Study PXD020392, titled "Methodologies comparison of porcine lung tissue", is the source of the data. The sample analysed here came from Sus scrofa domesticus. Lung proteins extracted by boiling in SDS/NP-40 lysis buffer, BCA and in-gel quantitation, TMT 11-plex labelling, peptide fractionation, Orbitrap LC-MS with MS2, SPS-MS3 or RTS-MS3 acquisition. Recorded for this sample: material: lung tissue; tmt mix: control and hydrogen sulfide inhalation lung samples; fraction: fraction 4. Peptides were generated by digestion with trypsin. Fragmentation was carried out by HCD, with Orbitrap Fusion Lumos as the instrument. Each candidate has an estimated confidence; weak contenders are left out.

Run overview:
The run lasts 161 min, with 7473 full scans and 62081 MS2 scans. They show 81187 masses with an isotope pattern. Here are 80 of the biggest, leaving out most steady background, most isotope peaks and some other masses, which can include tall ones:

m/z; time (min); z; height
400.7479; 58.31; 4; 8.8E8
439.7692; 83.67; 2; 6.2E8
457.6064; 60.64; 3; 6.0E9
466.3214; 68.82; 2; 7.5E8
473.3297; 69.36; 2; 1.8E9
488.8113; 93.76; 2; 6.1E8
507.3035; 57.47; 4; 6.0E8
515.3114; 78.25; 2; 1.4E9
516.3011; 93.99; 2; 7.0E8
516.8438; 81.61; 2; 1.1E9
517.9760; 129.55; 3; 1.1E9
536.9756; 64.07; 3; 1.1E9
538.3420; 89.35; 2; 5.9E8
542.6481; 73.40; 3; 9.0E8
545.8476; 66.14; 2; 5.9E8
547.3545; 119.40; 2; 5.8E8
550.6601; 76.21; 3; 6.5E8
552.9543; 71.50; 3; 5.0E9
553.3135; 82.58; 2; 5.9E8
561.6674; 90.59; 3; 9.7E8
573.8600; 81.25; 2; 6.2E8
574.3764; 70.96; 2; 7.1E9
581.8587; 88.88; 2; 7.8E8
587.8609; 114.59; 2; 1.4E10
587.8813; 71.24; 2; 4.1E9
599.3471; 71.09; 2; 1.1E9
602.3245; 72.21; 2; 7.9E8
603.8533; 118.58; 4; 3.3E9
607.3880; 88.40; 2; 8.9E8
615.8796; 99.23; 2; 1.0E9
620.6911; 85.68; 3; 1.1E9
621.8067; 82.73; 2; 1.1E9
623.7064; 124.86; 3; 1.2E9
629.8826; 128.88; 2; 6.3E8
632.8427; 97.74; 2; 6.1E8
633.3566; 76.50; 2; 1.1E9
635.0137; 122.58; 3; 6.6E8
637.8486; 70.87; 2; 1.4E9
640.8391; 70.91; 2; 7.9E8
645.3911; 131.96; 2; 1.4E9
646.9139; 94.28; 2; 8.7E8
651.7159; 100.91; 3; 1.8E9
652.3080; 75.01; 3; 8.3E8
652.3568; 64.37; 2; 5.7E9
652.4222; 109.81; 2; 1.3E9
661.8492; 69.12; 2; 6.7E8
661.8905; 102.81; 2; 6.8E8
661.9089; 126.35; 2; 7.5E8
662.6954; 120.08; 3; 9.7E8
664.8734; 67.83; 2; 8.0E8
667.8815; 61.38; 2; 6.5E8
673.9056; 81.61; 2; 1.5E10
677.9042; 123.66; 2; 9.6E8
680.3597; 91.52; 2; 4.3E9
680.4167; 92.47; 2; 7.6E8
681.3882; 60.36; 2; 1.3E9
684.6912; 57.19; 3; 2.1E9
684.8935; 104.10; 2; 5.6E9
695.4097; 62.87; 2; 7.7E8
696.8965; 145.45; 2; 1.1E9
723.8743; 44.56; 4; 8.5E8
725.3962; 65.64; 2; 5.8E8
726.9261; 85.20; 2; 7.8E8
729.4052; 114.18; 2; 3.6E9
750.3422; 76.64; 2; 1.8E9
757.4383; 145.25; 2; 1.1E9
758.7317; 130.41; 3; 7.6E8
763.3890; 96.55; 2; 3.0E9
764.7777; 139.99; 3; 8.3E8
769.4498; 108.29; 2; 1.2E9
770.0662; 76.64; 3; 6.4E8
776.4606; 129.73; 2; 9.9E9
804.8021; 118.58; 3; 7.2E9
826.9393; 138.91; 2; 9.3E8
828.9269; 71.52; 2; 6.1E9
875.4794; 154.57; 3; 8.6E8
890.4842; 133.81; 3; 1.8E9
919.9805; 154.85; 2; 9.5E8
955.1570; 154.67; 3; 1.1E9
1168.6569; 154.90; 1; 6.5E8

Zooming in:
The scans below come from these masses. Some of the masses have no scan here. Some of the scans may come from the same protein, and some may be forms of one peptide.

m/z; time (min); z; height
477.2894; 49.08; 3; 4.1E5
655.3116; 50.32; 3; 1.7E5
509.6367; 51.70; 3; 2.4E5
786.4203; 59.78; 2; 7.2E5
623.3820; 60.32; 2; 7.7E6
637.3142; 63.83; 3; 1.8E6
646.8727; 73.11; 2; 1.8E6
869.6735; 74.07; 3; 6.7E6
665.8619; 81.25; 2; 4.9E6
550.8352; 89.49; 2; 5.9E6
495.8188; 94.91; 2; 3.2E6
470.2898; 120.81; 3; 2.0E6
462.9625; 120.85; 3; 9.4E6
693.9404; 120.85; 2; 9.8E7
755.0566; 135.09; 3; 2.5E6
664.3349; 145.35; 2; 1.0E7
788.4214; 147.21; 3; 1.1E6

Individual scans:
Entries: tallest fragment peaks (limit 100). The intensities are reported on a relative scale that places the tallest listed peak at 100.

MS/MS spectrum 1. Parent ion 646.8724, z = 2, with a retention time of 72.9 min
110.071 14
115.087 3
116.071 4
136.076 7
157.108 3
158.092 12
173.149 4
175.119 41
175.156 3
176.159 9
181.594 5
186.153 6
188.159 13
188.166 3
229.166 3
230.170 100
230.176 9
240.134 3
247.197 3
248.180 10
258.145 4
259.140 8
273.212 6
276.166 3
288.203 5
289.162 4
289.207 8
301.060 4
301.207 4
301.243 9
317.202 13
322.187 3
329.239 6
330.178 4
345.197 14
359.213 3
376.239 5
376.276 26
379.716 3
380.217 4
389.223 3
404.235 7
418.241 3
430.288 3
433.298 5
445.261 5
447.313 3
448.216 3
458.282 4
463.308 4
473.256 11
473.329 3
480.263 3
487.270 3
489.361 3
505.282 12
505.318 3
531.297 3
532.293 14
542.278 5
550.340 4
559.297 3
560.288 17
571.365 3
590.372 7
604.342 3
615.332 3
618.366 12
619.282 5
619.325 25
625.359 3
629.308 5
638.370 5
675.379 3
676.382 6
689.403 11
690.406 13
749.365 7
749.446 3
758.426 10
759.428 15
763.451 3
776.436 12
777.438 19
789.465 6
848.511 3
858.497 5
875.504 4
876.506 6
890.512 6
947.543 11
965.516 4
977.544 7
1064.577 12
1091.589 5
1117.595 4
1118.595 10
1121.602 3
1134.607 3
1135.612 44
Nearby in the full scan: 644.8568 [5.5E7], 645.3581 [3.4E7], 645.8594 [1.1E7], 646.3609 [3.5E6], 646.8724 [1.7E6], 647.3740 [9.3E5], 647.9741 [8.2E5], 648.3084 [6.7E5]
Peaks accounted for: [(157.11, "y1-H2O"), (158.09, "y1-NH3"), (175.12, "y1"), (230.17, "whole tag"), (240.13, "internal-ASV-H2O"), (258.15, "internal-ASV"), (259.14, "y2-NH3"), (276.17, "y2"), (289.21, "a1"), (317.20, "b1"), (330.18, "y3-NH3"), (376.24, "a2"), (404.24, "b2"), (418.24, "y4"), (445.26, "y9^2+"), (480.26, "y10-NH3^2+"), (487.27, "b3-H2O"), (505.28, "b3"), (590.37, "a4"), (604.34, "y6"), (618.37, "b4"), (675.38, "y7"), (689.40, "b5"), (758.43, "b6-H2O"), (776.44, "b6"), (875.50, "b7")]
Putative peptide: (+229.16)-SSTLASVAATR (firm)
From: Cytochrome b-c1 complex subunit 1, mitochondrial (UQCRC1, A0A4X1T0P2)

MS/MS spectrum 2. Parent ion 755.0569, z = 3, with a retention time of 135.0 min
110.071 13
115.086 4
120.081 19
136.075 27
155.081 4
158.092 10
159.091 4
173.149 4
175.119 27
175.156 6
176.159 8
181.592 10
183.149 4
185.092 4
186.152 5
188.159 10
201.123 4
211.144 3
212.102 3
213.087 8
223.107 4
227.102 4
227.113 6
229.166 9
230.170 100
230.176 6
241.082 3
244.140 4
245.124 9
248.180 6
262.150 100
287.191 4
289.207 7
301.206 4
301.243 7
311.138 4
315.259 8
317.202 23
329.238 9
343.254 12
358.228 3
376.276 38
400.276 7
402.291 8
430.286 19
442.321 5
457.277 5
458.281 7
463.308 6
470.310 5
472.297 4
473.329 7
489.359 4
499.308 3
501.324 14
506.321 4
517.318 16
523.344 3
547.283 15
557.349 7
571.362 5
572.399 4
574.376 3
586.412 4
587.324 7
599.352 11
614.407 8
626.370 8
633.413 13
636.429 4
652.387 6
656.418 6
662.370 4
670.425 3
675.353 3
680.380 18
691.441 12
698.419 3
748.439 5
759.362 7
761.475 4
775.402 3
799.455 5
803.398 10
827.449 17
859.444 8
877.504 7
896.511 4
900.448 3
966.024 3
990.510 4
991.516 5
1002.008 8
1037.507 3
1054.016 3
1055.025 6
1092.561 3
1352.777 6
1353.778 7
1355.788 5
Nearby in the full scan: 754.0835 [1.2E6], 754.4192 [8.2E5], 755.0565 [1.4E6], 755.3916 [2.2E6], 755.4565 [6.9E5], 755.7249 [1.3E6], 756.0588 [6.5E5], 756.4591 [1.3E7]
Peaks accounted for: [(120.08, "immonium F"), (136.08, "immonium Y"), (158.09, "y1-NH3"), (175.12, "y1"), (230.17, "whole tag"), (244.14, "y2-H2O"), (245.12, "y2-NH3"), (262.15, "y2"), (289.21, "a1"), (317.20, "b1"), (402.29, "a2"), (430.29, "b2"), (499.31, "b3-H2O"), (517.32, "b3"), (547.28, "y5"), (652.39, "a4"), (662.37, "b4-H2O"), (680.38, "b4"), (759.36, "y7"), (799.46, "a5"), (827.45, "b5"), (990.51, "b6")]
Putative peptide: (+229.16)-SLSYFYTAVSRPDLGDSR (firm)
From: MHC class I antigen (A0A0F6N4U1)

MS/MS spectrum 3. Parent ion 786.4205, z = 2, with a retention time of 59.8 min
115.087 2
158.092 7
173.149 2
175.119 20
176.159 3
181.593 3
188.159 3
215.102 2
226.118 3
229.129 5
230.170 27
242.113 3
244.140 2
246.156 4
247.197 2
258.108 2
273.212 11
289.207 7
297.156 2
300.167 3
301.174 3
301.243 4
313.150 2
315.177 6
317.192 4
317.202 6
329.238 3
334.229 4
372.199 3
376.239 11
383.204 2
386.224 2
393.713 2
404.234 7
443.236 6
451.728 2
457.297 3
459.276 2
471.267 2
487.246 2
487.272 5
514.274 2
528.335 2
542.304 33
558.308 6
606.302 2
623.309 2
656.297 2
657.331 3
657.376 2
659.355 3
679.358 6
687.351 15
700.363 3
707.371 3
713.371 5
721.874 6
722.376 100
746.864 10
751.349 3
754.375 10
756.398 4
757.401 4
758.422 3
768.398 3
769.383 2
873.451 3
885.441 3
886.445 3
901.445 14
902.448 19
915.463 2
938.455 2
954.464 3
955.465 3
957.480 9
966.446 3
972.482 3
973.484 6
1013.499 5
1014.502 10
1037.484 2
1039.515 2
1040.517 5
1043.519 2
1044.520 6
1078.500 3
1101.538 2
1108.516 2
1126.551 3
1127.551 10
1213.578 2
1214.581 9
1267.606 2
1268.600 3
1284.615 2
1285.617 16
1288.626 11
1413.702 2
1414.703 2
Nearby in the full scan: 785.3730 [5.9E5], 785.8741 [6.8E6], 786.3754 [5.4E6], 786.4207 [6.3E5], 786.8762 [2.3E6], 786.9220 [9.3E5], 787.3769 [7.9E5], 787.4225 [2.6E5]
Peaks accounted for: [(158.09, "y1-NH3"), (175.12, "y1"), (230.17, "whole tag"), (301.24, "a1"), (329.24, "b1"), (457.30, "b2"), (528.34, "b3"), (657.38, "b4"), (915.46, "y8")]
Putative peptide: (+229.16)-VQAEQGQQELGR (good)
From: Kinesin-like protein (KIFC1, A0A8D0YB43)

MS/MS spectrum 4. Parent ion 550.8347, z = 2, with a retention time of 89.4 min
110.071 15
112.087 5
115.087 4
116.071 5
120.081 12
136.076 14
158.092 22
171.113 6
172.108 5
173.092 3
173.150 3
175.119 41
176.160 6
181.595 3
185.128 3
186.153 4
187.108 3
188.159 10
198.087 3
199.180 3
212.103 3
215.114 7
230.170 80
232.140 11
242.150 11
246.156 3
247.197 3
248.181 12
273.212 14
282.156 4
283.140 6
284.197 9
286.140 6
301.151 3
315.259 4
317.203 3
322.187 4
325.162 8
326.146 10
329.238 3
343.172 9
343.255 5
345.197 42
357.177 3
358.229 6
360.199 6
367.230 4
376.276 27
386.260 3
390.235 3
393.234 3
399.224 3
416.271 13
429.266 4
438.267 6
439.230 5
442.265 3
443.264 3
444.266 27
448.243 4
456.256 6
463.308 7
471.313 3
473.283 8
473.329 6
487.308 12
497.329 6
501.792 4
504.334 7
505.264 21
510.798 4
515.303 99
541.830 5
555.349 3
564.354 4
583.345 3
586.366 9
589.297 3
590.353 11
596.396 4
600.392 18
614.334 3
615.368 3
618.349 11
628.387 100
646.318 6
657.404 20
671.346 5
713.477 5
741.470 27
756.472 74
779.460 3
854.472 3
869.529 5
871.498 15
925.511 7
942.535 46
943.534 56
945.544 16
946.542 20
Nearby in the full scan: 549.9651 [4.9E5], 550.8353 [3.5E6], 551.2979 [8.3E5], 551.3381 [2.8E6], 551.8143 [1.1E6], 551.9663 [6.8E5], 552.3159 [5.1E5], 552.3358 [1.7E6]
Peaks accounted for: [(112.09, "immonium R-NH3"), (158.09, "y1-NH3"), (171.11, "internal-VA"), (175.12, "y1"), (185.13, "internal-AL"), (215.11, "y2-NH3"), (230.17, "whole tag"), (232.14, "y2"), (242.15, "internal-LQ"), (284.20, "internal-VAL"), (317.20, "a1"), (343.17, "y3-NH3"), (345.20, "b1"), (360.20, "y3"), (416.27, "a2"), (444.27, "b2"), (456.26, "y4-NH3"), (473.28, "y4"), (487.31, "a3"), (515.30, "b3"), (541.83, "p-H2O^2+"), (586.37, "y5"), (600.39, "a4"), (628.39, "b4"), (657.40, "y6"), (713.48, "a5"), (741.47, "b5"), (756.47, "y7"), (869.53, "b6")]
Putative peptide: (+229.16)-DVALLQGR (firm)
From: MAGE domain-containing protein (A0A4X1VBY1)

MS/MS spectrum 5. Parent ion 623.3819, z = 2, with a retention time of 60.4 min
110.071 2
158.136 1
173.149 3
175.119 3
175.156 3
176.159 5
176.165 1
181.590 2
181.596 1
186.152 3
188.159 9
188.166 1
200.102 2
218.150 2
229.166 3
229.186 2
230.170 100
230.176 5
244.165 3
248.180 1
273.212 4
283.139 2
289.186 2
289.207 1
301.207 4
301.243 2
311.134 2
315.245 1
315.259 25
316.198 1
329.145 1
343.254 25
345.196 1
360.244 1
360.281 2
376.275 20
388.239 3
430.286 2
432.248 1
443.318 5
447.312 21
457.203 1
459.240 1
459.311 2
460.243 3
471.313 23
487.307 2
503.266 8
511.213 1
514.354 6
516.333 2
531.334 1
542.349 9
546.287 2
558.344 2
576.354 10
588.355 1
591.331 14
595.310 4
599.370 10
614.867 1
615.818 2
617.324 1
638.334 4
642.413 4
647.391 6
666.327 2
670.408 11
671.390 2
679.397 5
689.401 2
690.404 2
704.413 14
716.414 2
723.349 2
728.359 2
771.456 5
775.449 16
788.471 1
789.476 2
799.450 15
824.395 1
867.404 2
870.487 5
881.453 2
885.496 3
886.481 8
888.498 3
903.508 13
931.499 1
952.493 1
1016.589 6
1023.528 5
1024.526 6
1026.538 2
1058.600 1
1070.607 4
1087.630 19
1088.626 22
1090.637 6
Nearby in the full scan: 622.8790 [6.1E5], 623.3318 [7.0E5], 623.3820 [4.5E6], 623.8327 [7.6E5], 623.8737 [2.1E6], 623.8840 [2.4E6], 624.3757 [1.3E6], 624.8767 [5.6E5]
Peaks accounted for: [(200.10, "internal-QA"), (230.17, "whole tag"), (315.26, "a1"), (329.15, "internal-AGAE"), (343.25, "b1"), (376.28, "y1"), (430.29, "y2-NH3"), (443.32, "a2"), (447.31, "y2"), (471.31, "b2"), (514.35, "a3"), (542.35, "b3"), (558.34, "y3-H2O"), (576.35, "y3"), (599.37, "b4"), (614.87, "p-NH3^2+"), (642.41, "a5"), (647.39, "y4"), (670.41, "b5"), (704.41, "y5"), (771.46, "a6"), (775.45, "y6"), (799.45, "b6"), (870.49, "b7"), (885.50, "y7-H2O"), (886.48, "y7-NH3"), (903.51, "y7")]
Putative peptide: (+229.16)-IQAGAEAK(+229.16) (firm)
From: MAGE domain-containing protein (A0A4X1VBY1)

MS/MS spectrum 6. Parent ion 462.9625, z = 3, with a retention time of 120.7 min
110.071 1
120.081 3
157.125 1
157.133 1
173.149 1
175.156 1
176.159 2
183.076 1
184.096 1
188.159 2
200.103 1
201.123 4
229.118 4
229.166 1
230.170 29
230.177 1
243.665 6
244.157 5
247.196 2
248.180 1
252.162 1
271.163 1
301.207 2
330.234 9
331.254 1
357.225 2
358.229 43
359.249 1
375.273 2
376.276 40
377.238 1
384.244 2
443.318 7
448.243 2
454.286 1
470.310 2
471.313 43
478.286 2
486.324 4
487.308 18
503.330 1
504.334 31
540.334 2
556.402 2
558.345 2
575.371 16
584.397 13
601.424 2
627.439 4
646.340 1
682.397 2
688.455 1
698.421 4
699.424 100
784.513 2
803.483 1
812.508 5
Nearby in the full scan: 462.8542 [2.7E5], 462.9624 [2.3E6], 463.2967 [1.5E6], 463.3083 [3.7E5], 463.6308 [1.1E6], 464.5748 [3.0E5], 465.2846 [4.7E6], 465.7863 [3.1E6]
Peaks accounted for: [(200.10, "internal-AQ"), (201.12, "internal-LD-CO"), (229.12, "internal-LD"), (230.17, "whole tag"), (244.16, "y2-NH3^2+"), (330.23, "a1"), (358.23, "b1"), (359.25, "y1-NH3"), (376.28, "y1"), (443.32, "a2"), (454.29, "b2-NH3"), (471.31, "b2"), (486.32, "y2-H2O"), (487.31, "y2-NH3"), (504.33, "y2"), (556.40, "a3"), (558.35, "y3-NH3"), (575.37, "y3"), (584.40, "b3"), (682.40, "b4-NH3"), (688.46, "y4"), (699.42, "b4"), (784.51, "a5"), (803.48, "y5"), (812.51, "b5")]
Putative peptide: (+229.16)-QLLDLAQK(+229.16) (firm)
From: Cytochrome b-c1 complex subunit 1, mitochondrial (UQCRC1, A0A4X1T0P2)

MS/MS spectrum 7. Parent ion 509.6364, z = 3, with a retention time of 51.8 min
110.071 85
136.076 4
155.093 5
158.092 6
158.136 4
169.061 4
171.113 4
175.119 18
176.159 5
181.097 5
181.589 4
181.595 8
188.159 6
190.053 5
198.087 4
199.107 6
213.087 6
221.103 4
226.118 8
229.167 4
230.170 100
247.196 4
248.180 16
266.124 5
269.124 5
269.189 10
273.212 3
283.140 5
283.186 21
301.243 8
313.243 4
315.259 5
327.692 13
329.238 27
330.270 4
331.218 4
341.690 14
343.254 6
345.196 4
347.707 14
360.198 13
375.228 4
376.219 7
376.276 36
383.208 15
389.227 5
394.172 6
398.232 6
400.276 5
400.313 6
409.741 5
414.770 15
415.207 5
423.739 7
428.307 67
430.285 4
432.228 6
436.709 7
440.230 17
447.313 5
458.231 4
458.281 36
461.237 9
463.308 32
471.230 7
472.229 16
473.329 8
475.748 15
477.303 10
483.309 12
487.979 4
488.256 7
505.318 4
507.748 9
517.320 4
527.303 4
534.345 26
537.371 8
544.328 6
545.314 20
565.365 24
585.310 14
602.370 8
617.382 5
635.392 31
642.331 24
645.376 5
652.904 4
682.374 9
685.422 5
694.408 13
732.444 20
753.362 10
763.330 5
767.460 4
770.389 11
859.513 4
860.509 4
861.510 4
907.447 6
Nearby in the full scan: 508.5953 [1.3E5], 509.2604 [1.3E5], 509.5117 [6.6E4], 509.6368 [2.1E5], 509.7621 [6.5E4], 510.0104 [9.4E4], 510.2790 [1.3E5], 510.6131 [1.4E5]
Peaks accounted for: [(110.07, "immonium H"), (230.17, "whole tag"), (283.19, "b3^2+"), (301.24, "a1"), (329.24, "b1"), (347.71, "b4^2+"), (376.28, "y1"), (389.23, "b5-H2O^2+"), (398.23, "b5^2+"), (400.31, "a2"), (428.31, "b2"), (463.31, "y2"), (517.32, "y3-NH3"), (534.35, "y3"), (537.37, "a3"), (565.37, "b3"), (617.38, "y4-H2O"), (635.39, "y4"), (694.41, "b4"), (732.44, "y5")]
Putative peptide: (+229.16)-VVHETPTASK(+229.16) (firm)
From: BTB domain containing 1 (BTBD1, A0A4X1UNU9)

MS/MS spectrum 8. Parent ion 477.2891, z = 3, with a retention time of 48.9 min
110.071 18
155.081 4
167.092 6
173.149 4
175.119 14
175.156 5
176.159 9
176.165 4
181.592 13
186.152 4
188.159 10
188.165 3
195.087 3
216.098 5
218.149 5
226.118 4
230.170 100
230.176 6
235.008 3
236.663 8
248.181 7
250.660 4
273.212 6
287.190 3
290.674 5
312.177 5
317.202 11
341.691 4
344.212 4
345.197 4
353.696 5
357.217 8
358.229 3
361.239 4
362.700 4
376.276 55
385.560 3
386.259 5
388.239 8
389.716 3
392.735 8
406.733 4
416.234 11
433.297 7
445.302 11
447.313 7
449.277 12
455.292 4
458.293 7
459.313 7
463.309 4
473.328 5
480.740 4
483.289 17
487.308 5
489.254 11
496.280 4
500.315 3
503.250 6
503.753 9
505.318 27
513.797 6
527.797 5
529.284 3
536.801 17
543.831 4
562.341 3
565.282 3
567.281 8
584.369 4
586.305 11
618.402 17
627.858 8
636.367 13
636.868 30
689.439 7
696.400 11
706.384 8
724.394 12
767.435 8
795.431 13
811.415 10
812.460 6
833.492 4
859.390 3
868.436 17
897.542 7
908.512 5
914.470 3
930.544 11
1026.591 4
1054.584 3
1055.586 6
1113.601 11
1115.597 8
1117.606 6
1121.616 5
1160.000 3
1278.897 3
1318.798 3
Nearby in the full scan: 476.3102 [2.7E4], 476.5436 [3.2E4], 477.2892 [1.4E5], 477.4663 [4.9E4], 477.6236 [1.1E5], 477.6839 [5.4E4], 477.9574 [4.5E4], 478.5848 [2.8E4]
Peaks accounted for: [(216.10, "internal-GSA"), (230.17, "whole tag"), (250.66, "b2^2+"), (290.67, "b3-NH3^2+"), (344.21, "b1"), (362.70, "b5-NH3^2+"), (376.28, "y1"), (406.73, "b6^2+"), (483.29, "b2-NH3"), (487.31, "y2-H2O"), (500.32, "b2"), (505.32, "y2"), (527.80, "b8^2+"), (543.83, "y8^2+"), (618.40, "y3"), (689.44, "y4"), (724.39, "b5-NH3"), (795.43, "b6-NH3"), (812.46, "b6"), (833.49, "y6"), (908.51, "b7-NH3"), (930.54, "y7"), (1026.59, "a8"), (1054.58, "b8")]
Putative peptide: (+229.16)-NRPGSALEK(+229.16) (firm)
From: Cytochrome b-c1 complex subunit 1, mitochondrial (UQCRC1, A0A4X1T0P2)

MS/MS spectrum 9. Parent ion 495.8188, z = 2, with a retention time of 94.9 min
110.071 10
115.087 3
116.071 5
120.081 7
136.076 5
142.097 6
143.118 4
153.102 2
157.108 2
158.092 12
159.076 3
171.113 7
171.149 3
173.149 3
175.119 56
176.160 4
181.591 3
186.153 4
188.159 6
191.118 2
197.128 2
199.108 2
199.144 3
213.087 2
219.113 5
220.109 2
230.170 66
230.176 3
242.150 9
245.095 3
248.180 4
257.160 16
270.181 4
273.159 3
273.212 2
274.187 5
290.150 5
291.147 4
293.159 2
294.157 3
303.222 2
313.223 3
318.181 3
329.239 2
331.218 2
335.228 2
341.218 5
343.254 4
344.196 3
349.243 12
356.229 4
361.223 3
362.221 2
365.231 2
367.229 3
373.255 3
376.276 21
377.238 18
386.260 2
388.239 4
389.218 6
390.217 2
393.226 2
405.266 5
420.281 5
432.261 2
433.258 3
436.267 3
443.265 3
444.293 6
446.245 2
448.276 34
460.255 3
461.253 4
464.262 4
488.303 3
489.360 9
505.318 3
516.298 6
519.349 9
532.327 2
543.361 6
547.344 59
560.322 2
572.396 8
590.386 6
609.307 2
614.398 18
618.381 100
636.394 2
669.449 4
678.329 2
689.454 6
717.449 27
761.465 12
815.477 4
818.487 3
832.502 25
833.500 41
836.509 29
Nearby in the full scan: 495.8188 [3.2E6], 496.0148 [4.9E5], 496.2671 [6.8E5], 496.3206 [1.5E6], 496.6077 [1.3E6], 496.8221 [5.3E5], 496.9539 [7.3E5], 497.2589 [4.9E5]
Peaks accounted for: [(120.08, "immonium F"), (157.11, "y1-H2O"), (158.09, "y1-NH3"), (175.12, "y1"), (230.17, "whole tag"), (257.16, "y2-NH3"), (270.18, "internal-AVV"), (274.19, "y2"), (343.25, "b1"), (356.23, "y3-NH3"), (373.26, "y3"), (444.29, "y4"), (519.35, "a3"), (547.34, "b3"), (590.39, "a4"), (618.38, "b4"), (689.45, "a5"), (717.45, "b5")]
Putative peptide: (+229.16)-LFGAVVR (good)
From: BTB domain containing 1 (BTBD1, A0A4X1UNU9)

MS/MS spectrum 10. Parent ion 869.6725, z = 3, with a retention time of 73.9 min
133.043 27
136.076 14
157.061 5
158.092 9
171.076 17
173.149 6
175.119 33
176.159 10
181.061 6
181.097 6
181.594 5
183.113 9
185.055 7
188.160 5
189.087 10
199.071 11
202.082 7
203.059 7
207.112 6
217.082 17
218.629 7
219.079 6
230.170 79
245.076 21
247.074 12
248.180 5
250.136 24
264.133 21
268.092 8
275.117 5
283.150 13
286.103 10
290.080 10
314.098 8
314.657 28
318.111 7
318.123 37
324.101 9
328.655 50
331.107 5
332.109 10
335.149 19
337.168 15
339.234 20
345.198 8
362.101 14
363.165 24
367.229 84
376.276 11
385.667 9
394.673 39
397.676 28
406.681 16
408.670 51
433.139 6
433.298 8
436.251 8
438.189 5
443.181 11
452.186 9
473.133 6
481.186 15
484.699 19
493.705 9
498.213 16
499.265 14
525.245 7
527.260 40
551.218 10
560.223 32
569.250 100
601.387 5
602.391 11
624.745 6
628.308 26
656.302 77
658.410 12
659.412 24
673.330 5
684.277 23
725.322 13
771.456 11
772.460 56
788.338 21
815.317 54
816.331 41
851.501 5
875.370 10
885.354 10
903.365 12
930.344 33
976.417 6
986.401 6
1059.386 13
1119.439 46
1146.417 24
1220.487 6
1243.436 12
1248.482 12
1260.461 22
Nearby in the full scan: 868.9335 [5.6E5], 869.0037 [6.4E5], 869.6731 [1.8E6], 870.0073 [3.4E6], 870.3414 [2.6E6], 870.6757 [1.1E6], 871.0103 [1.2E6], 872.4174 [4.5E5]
Peaks accounted for: [(133.04, "immonium C(cam)"), (136.08, "immonium Y"), (158.09, "y1-NH3"), (171.08, "internal-ST-H2O"), (175.12, "y1"), (189.09, "internal-ST"), (199.07, "internal-TD-H2O"), (202.08, "internal-NS"), (217.08, "internal-TD"), (219.08, "internal-DM-CO"), (230.17, "whole tag"), (245.08, "internal-DE"), (247.07, "internal-DM"), (264.13, "b2^2+"), (290.08, "internal-C(+57.02)E"), (314.10, "internal-SED-H2O"), (318.11, "internal-MDA"), (318.12, "y2-NH3"), (324.10, "internal-YC(+57.02)"), (328.66, "b3^2+"), (332.11, "internal-SED"), (335.15, "y2"), (339.23, "a1"), (362.10, "internal-DMD"), (367.23, "b1"), (408.67, "b4^2+"), (433.14, "internal-DMDA"), (443.18, "b5-H2O^2+"), (452.19, "b5^2+"), (481.19, "y3-NH3"), (493.71, "b6-H2O^2+"), (498.21, "y3"), (499.27, "a2"), (527.26, "b2"), (551.22, "b7-H2O^2+"), (560.22, "b7^2+"), (569.25, "y4"), (624.75, "b8^2+"), (628.31, "a3"), (656.30, "b3"), (684.28, "y5"), (788.34, "a4"), (815.32, "y6"), (816.33, "b4"), (875.37, "a5"), (885.35, "b5-H2O"), (903.37, "b5"), (930.34, "y7"), (986.40, "b6-H2O"), (1059.39, "y8"), (1119.44, "b7"), (1146.42, "y9"), (1220.49, "a8"), (1243.44, "y10-NH3"), (1248.48, "b8"), (1260.46, "y10")]
Putative peptide: (+229.16)-HC(+57.02)EC(+57.02)STDEVNSEDMDAYC(+57.02)R (firm)
From: Integrin beta-1 (ITGB1, Q9GLP0)

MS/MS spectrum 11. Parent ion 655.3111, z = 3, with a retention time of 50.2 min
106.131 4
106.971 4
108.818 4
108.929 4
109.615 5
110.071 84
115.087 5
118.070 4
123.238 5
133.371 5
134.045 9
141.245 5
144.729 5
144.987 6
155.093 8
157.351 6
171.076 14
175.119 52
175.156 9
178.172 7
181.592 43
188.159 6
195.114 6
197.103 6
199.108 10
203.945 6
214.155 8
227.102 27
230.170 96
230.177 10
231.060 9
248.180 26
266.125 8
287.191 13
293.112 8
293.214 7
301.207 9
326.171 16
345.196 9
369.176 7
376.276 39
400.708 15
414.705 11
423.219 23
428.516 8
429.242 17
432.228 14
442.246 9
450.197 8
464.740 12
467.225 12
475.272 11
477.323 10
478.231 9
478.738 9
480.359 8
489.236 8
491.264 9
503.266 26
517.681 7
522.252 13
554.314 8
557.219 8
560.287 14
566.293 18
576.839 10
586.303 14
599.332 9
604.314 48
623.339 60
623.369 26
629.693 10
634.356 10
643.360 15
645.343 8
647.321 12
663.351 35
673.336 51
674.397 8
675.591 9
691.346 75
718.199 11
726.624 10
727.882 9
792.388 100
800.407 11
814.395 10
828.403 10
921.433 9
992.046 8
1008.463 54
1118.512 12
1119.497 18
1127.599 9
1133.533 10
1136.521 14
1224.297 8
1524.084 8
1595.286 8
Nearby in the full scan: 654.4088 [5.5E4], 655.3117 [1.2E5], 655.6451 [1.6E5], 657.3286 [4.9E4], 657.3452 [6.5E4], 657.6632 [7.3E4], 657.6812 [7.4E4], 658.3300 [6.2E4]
Peaks accounted for: [(110.07, "immonium H"), (175.12, "y1"), (199.11, "internal-EP-CO"), (227.10, "internal-EP"), (230.17, "whole tag"), (266.13, "internal-HQ"), (293.11, "internal-YE"), (326.17, "internal-PEV"), (345.20, "b1"), (414.71, "b6^2+"), (432.23, "b2"), (450.20, "y3-NH3"), (467.23, "y3"), (475.27, "a3"), (478.74, "b7^2+"), (489.24, "internal-PEVY"), (503.27, "b3"), (522.25, "b8^2+"), (566.29, "y4"), (586.30, "b4-H2O"), (604.31, "b4"), (663.35, "a5"), (673.34, "b5-H2O"), (691.35, "b5"), (792.39, "y6"), (800.41, "a6"), (828.40, "b6"), (921.43, "y7"), (1008.46, "y8"), (1118.51, "y9-H2O"), (1119.50, "y9-NH3"), (1136.52, "y9")]
Putative peptide: (+229.16)-DSATSHQSEPEVYER (firm)
From: Tyrosine-protein kinase PRAG1 isoform X1 (A0A480EVS4)

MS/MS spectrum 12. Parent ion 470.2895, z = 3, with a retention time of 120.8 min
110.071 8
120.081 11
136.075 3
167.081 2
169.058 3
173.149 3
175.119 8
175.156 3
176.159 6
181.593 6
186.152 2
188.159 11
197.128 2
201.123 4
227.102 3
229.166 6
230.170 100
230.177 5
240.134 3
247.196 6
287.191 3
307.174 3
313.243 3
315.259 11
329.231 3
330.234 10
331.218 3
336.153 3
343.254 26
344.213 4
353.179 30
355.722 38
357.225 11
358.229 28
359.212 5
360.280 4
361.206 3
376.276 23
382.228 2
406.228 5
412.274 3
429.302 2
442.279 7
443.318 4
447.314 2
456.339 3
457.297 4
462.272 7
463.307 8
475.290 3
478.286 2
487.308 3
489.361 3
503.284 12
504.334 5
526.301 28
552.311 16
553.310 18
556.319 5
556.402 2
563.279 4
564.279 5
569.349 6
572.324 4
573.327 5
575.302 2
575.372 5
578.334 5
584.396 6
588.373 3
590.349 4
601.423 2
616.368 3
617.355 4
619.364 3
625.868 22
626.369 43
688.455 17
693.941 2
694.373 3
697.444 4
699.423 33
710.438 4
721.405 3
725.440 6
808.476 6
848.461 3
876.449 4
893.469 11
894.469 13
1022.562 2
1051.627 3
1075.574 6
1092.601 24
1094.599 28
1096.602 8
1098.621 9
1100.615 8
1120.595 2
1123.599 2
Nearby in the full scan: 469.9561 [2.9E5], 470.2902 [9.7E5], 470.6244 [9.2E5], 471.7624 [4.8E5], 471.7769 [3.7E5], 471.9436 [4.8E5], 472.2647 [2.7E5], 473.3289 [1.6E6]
Peaks accounted for: [(230.17, "whole tag"), (330.23, "a1"), (358.23, "b1"), (376.28, "y1"), (443.32, "a2"), (487.31, "y2-NH3"), (504.33, "y2"), (556.40, "a3"), (575.37, "y3"), (584.40, "b3"), (688.46, "y4"), (721.41, "b4"), (1051.63, "y7")]
Putative peptide: (+229.16)-QLLDLAQK(+229.16) plus a sodium ion in place of a proton (+21.982 Da), site not determined (tentative)
From: Cytochrome b-c1 complex subunit 1, mitochondrial (UQCRC1, A0A4X1T0P2), if the peptide is right

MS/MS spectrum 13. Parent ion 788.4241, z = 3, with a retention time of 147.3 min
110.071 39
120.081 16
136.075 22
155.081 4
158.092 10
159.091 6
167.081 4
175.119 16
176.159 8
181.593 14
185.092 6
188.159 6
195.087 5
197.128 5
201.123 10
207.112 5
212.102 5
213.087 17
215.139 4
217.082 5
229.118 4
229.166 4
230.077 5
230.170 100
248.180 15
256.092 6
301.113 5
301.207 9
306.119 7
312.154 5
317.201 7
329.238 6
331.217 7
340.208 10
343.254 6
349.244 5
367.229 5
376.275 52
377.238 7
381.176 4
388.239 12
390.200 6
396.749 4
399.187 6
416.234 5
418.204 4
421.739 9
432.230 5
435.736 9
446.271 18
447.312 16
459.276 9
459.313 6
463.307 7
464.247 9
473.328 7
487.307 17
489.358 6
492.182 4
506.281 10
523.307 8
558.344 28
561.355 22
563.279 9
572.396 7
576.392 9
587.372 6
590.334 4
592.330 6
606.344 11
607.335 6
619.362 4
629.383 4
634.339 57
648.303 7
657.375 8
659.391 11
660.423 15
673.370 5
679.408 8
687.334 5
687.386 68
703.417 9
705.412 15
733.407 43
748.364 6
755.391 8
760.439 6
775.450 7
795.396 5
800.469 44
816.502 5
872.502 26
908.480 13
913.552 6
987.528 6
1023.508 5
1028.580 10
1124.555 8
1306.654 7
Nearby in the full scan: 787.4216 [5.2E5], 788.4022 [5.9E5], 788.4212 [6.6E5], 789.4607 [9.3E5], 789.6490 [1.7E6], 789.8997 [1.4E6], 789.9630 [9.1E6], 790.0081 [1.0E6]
Peaks accounted for: [(136.08, "immonium Y"), (230.17, "whole tag"), (301.11, "internal-DNA"), (312.15, "internal-PDV"), (317.20, "b1"), (376.28, "y1"), (388.24, "b2"), (447.31, "y2"), (459.31, "a3"), (487.31, "b3"), (558.34, "b4"), (561.36, "y3"), (659.39, "a5"), (660.42, "y4"), (687.39, "b5"), (775.45, "y5"), (800.47, "b6"), (872.50, "y6"), (913.55, "b7"), (987.53, "y7"), (1028.58, "b8")]
Putative peptide: (+229.16)-SAVAELIDNAYDPDVNAK(+229.16) (firm)
From: MORC family CW-type zinc finger 3 (MORC3, A0A4X1TTB0)

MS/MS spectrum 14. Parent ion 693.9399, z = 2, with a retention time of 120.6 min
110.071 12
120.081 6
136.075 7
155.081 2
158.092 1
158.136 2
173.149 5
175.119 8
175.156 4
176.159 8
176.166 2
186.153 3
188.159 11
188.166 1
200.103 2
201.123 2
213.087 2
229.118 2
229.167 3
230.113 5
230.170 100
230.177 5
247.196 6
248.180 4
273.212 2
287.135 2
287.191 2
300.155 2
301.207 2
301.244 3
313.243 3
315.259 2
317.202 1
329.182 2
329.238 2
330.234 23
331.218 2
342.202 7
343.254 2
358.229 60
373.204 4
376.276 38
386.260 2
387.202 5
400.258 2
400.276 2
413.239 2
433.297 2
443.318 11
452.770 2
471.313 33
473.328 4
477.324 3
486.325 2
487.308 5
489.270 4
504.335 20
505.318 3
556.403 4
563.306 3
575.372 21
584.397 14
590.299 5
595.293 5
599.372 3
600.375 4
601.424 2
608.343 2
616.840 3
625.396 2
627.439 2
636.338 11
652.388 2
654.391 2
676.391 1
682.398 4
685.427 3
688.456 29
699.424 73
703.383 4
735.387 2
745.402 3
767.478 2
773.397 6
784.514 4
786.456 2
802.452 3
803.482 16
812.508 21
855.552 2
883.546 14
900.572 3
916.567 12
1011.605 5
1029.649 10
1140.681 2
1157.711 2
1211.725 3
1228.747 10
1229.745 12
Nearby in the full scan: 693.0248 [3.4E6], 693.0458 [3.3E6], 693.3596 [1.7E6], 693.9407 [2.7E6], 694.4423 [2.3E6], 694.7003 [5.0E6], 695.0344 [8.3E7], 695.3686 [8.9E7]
Same neutral mass as scan 6, in a different charge state and at about the same time. Recurring here: that scan's b3, b4, b5, y1, y2, y3, y4 and y5.
Peaks accounted for: [(200.10, "internal-AQ"), (201.12, "internal-LD-CO"), (229.12, "internal-LD"), (230.17, "whole tag"), (300.16, "internal-DLA"), (330.23, "a1"), (342.20, "internal-LLD"), (358.23, "b1"), (376.28, "y1"), (413.24, "internal-LDLA"), (443.32, "a2"), (471.31, "b2"), (486.33, "y2-H2O"), (487.31, "y2-NH3"), (504.34, "y2"), (556.40, "a3"), (575.37, "y3"), (584.40, "b3"), (682.40, "b4-NH3"), (685.43, "p-NH3^2+"), (688.46, "y4"), (699.42, "b4"), (784.51, "a5"), (786.46, "y5-NH3"), (803.48, "y5"), (812.51, "b5"), (855.55, "a6"), (883.55, "b6"), (916.57, "y6"), (1011.61, "b7"), (1029.65, "y7")]
Putative peptide: (+229.16)-QLLDLAQK(+229.16) (firm)
From: Cytochrome b-c1 complex subunit 1, mitochondrial (UQCRC1, A0A4X1T0P2)

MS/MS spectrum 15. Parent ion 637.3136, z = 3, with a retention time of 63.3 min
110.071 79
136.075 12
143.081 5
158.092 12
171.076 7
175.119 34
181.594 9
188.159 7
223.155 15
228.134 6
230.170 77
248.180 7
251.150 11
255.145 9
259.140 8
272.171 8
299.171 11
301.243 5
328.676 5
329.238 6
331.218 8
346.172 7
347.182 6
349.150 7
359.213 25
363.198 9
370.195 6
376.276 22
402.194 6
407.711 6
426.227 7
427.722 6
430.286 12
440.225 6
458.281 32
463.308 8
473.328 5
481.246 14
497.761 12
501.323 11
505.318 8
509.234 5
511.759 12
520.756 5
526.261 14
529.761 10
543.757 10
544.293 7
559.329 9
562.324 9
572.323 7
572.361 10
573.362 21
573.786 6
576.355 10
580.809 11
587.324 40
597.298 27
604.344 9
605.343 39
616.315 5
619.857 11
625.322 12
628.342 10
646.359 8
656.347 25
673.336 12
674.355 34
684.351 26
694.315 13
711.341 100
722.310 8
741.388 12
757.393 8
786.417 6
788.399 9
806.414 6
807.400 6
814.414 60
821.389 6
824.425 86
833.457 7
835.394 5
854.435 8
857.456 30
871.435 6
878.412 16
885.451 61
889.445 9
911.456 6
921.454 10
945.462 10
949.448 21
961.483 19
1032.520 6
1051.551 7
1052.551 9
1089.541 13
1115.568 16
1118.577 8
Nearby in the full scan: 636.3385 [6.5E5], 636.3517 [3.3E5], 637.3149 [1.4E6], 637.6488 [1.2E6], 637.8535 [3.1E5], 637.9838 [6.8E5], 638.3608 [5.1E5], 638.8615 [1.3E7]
Peaks accounted for: [(110.07, "immonium H"), (136.08, "immonium Y"), (158.09, "y1-NH3"), (175.12, "y1"), (223.16, "internal-HL-CO"), (228.13, "internal-LN"), (230.17, "whole tag"), (251.15, "internal-HL"), (259.14, "y2-NH3"), (299.17, "internal-LNA"), (331.22, "a1"), (346.17, "y3-NH3"), (349.15, "internal-NAY"), (359.21, "b1"), (363.20, "y3"), (430.29, "a2"), (458.28, "b2"), (481.25, "y8^2+"), (509.23, "y4-NH3"), (526.26, "y4"), (543.76, "b8^2+"), (559.33, "a3"), (587.32, "b3"), (597.30, "y5"), (646.36, "a4"), (656.35, "b4-H2O"), (674.36, "b4"), (694.32, "y6-NH3"), (711.34, "y6"), (757.39, "b5-CH4SO"), (806.41, "y7-H2O"), (807.40, "y7-NH3"), (814.41, "b6-CH4SO"), (821.39, "b5"), (824.43, "y7"), (878.41, "b6"), (885.45, "b7-CH4SO"), (921.45, "a7"), (949.45, "b7"), (961.48, "y8"), (1032.52, "y9"), (1089.54, "y10")]
Putative peptide: (+229.16)-EVESM(+15.99)GAHLNAYSTR (firm)
From: Cytochrome b-c1 complex subunit 1, mitochondrial (UQCRC1, A0A4X1T0P2)

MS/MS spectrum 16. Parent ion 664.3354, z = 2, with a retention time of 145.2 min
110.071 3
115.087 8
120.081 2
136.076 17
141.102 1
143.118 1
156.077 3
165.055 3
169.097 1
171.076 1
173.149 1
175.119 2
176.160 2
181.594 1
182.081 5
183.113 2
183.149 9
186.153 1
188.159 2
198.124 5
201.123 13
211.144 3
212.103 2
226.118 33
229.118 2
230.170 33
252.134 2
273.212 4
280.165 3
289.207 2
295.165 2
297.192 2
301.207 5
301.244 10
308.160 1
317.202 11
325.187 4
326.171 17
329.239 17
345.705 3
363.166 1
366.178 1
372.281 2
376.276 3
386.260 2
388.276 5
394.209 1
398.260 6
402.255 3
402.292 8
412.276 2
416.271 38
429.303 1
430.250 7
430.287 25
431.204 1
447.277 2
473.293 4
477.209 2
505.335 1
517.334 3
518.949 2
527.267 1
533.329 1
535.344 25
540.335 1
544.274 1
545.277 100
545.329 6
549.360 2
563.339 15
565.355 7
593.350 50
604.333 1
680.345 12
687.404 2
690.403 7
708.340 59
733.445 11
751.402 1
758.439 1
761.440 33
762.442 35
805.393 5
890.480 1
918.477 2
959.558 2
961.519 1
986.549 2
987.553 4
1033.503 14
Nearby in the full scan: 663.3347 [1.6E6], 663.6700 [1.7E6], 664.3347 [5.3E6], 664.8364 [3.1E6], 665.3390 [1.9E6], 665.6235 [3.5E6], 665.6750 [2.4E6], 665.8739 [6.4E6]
Peaks accounted for: [(136.08, "immonium Y"), (182.08, "y1"), (230.17, "whole tag"), (273.21, "a1"), (295.17, "y2"), (301.21, "b1"), (326.17, "internal-PID"), (402.26, "a2"), (430.25, "b2"), (527.27, "b3-H2O"), (545.28, "b3"), (680.35, "a4"), (708.34, "b4"), (805.39, "b5"), (890.48, "a6"), (918.48, "b6"), (1033.50, "b7")]
Putative peptide: (+229.16)-AEDYPIDLY (firm)
From: Integrin beta-1 (ITGB1, Q9GLP0)

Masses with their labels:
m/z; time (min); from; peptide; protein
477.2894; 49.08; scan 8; (+229.16)-NRPGSALEK(+229.16); UQCRC1
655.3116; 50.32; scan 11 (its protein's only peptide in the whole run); (+229.16)-DSATSHQSEPEVYER; Tyrosine-protein kinase PRAG1 isoform X1 (A0A480EVS4) (rests on one peptide)
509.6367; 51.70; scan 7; (+229.16)-VVHETPTASK(+229.16); BTBD1
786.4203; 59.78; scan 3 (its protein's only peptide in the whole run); (+229.16)-VQAEQGQQELGR; KIFC1 (rests on one peptide)
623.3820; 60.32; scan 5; (+229.16)-IQAGAEAK(+229.16); MAGE domain-containing protein (A0A4X1VBY1)
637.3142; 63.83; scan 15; (+229.16)-EVESM(+15.99)GAHLNAYSTR; UQCRC1
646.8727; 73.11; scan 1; (+229.16)-SSTLASVAATR; UQCRC1
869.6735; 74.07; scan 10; (+229.16)-HC(+57.02)EC(+57.02)STDEVNSEDMDAYC(+57.02)R; ITGB1
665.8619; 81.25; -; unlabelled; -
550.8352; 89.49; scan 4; (+229.16)-DVALLQGR; MAGE domain-containing protein (A0A4X1VBY1)
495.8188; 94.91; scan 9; (+229.16)-LFGAVVR; BTBD1
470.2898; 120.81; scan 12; (+229.16)-QLLDLAQK(+229.16) plus a sodium ion in place of a proton (+21.982 Da), site not determined (only a guess); UQCRC1, if the peptide is right
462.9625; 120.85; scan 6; (+229.16)-QLLDLAQK(+229.16); UQCRC1
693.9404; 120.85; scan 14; (+229.16)-QLLDLAQK(+229.16); UQCRC1
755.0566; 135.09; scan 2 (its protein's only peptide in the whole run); (+229.16)-SLSYFYTAVSRPDLGDSR; MHC class I antigen (A0A0F6N4U1) (rests on one peptide)
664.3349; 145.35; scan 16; (+229.16)-AEDYPIDLY; ITGB1
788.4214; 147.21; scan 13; (+229.16)-SAVAELIDNAYDPDVNAK(+229.16); MORC3

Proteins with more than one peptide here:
- Scans 1, 6, 8, 14 and 15: 4 peptides of Cytochrome b-c1 complex subunit 1, mitochondrial (UQCRC1, A0A4X1T0P2). These scans cover residues 111-134, 249-256 and 379-389 of its 534 residues. Scan 12 may belong here too.
- Scans 4 and 5: 2 peptides of MAGE domain-containing protein (A0A4X1VBY1). These scans cover residues 273-280 and 529-536 of its 592 residues.
- Scans 7 and 9: 2 peptides of BTB domain containing 1 (BTBD1, A0A4X1UNU9). These scans cover residues 242-248 and 446-455 of its 484 residues.
- Scans 10 and 16: 2 peptides of Integrin beta-1 (ITGB1, Q9GLP0). These scans cover residues 138-146 and 499-517 of its 798 residues.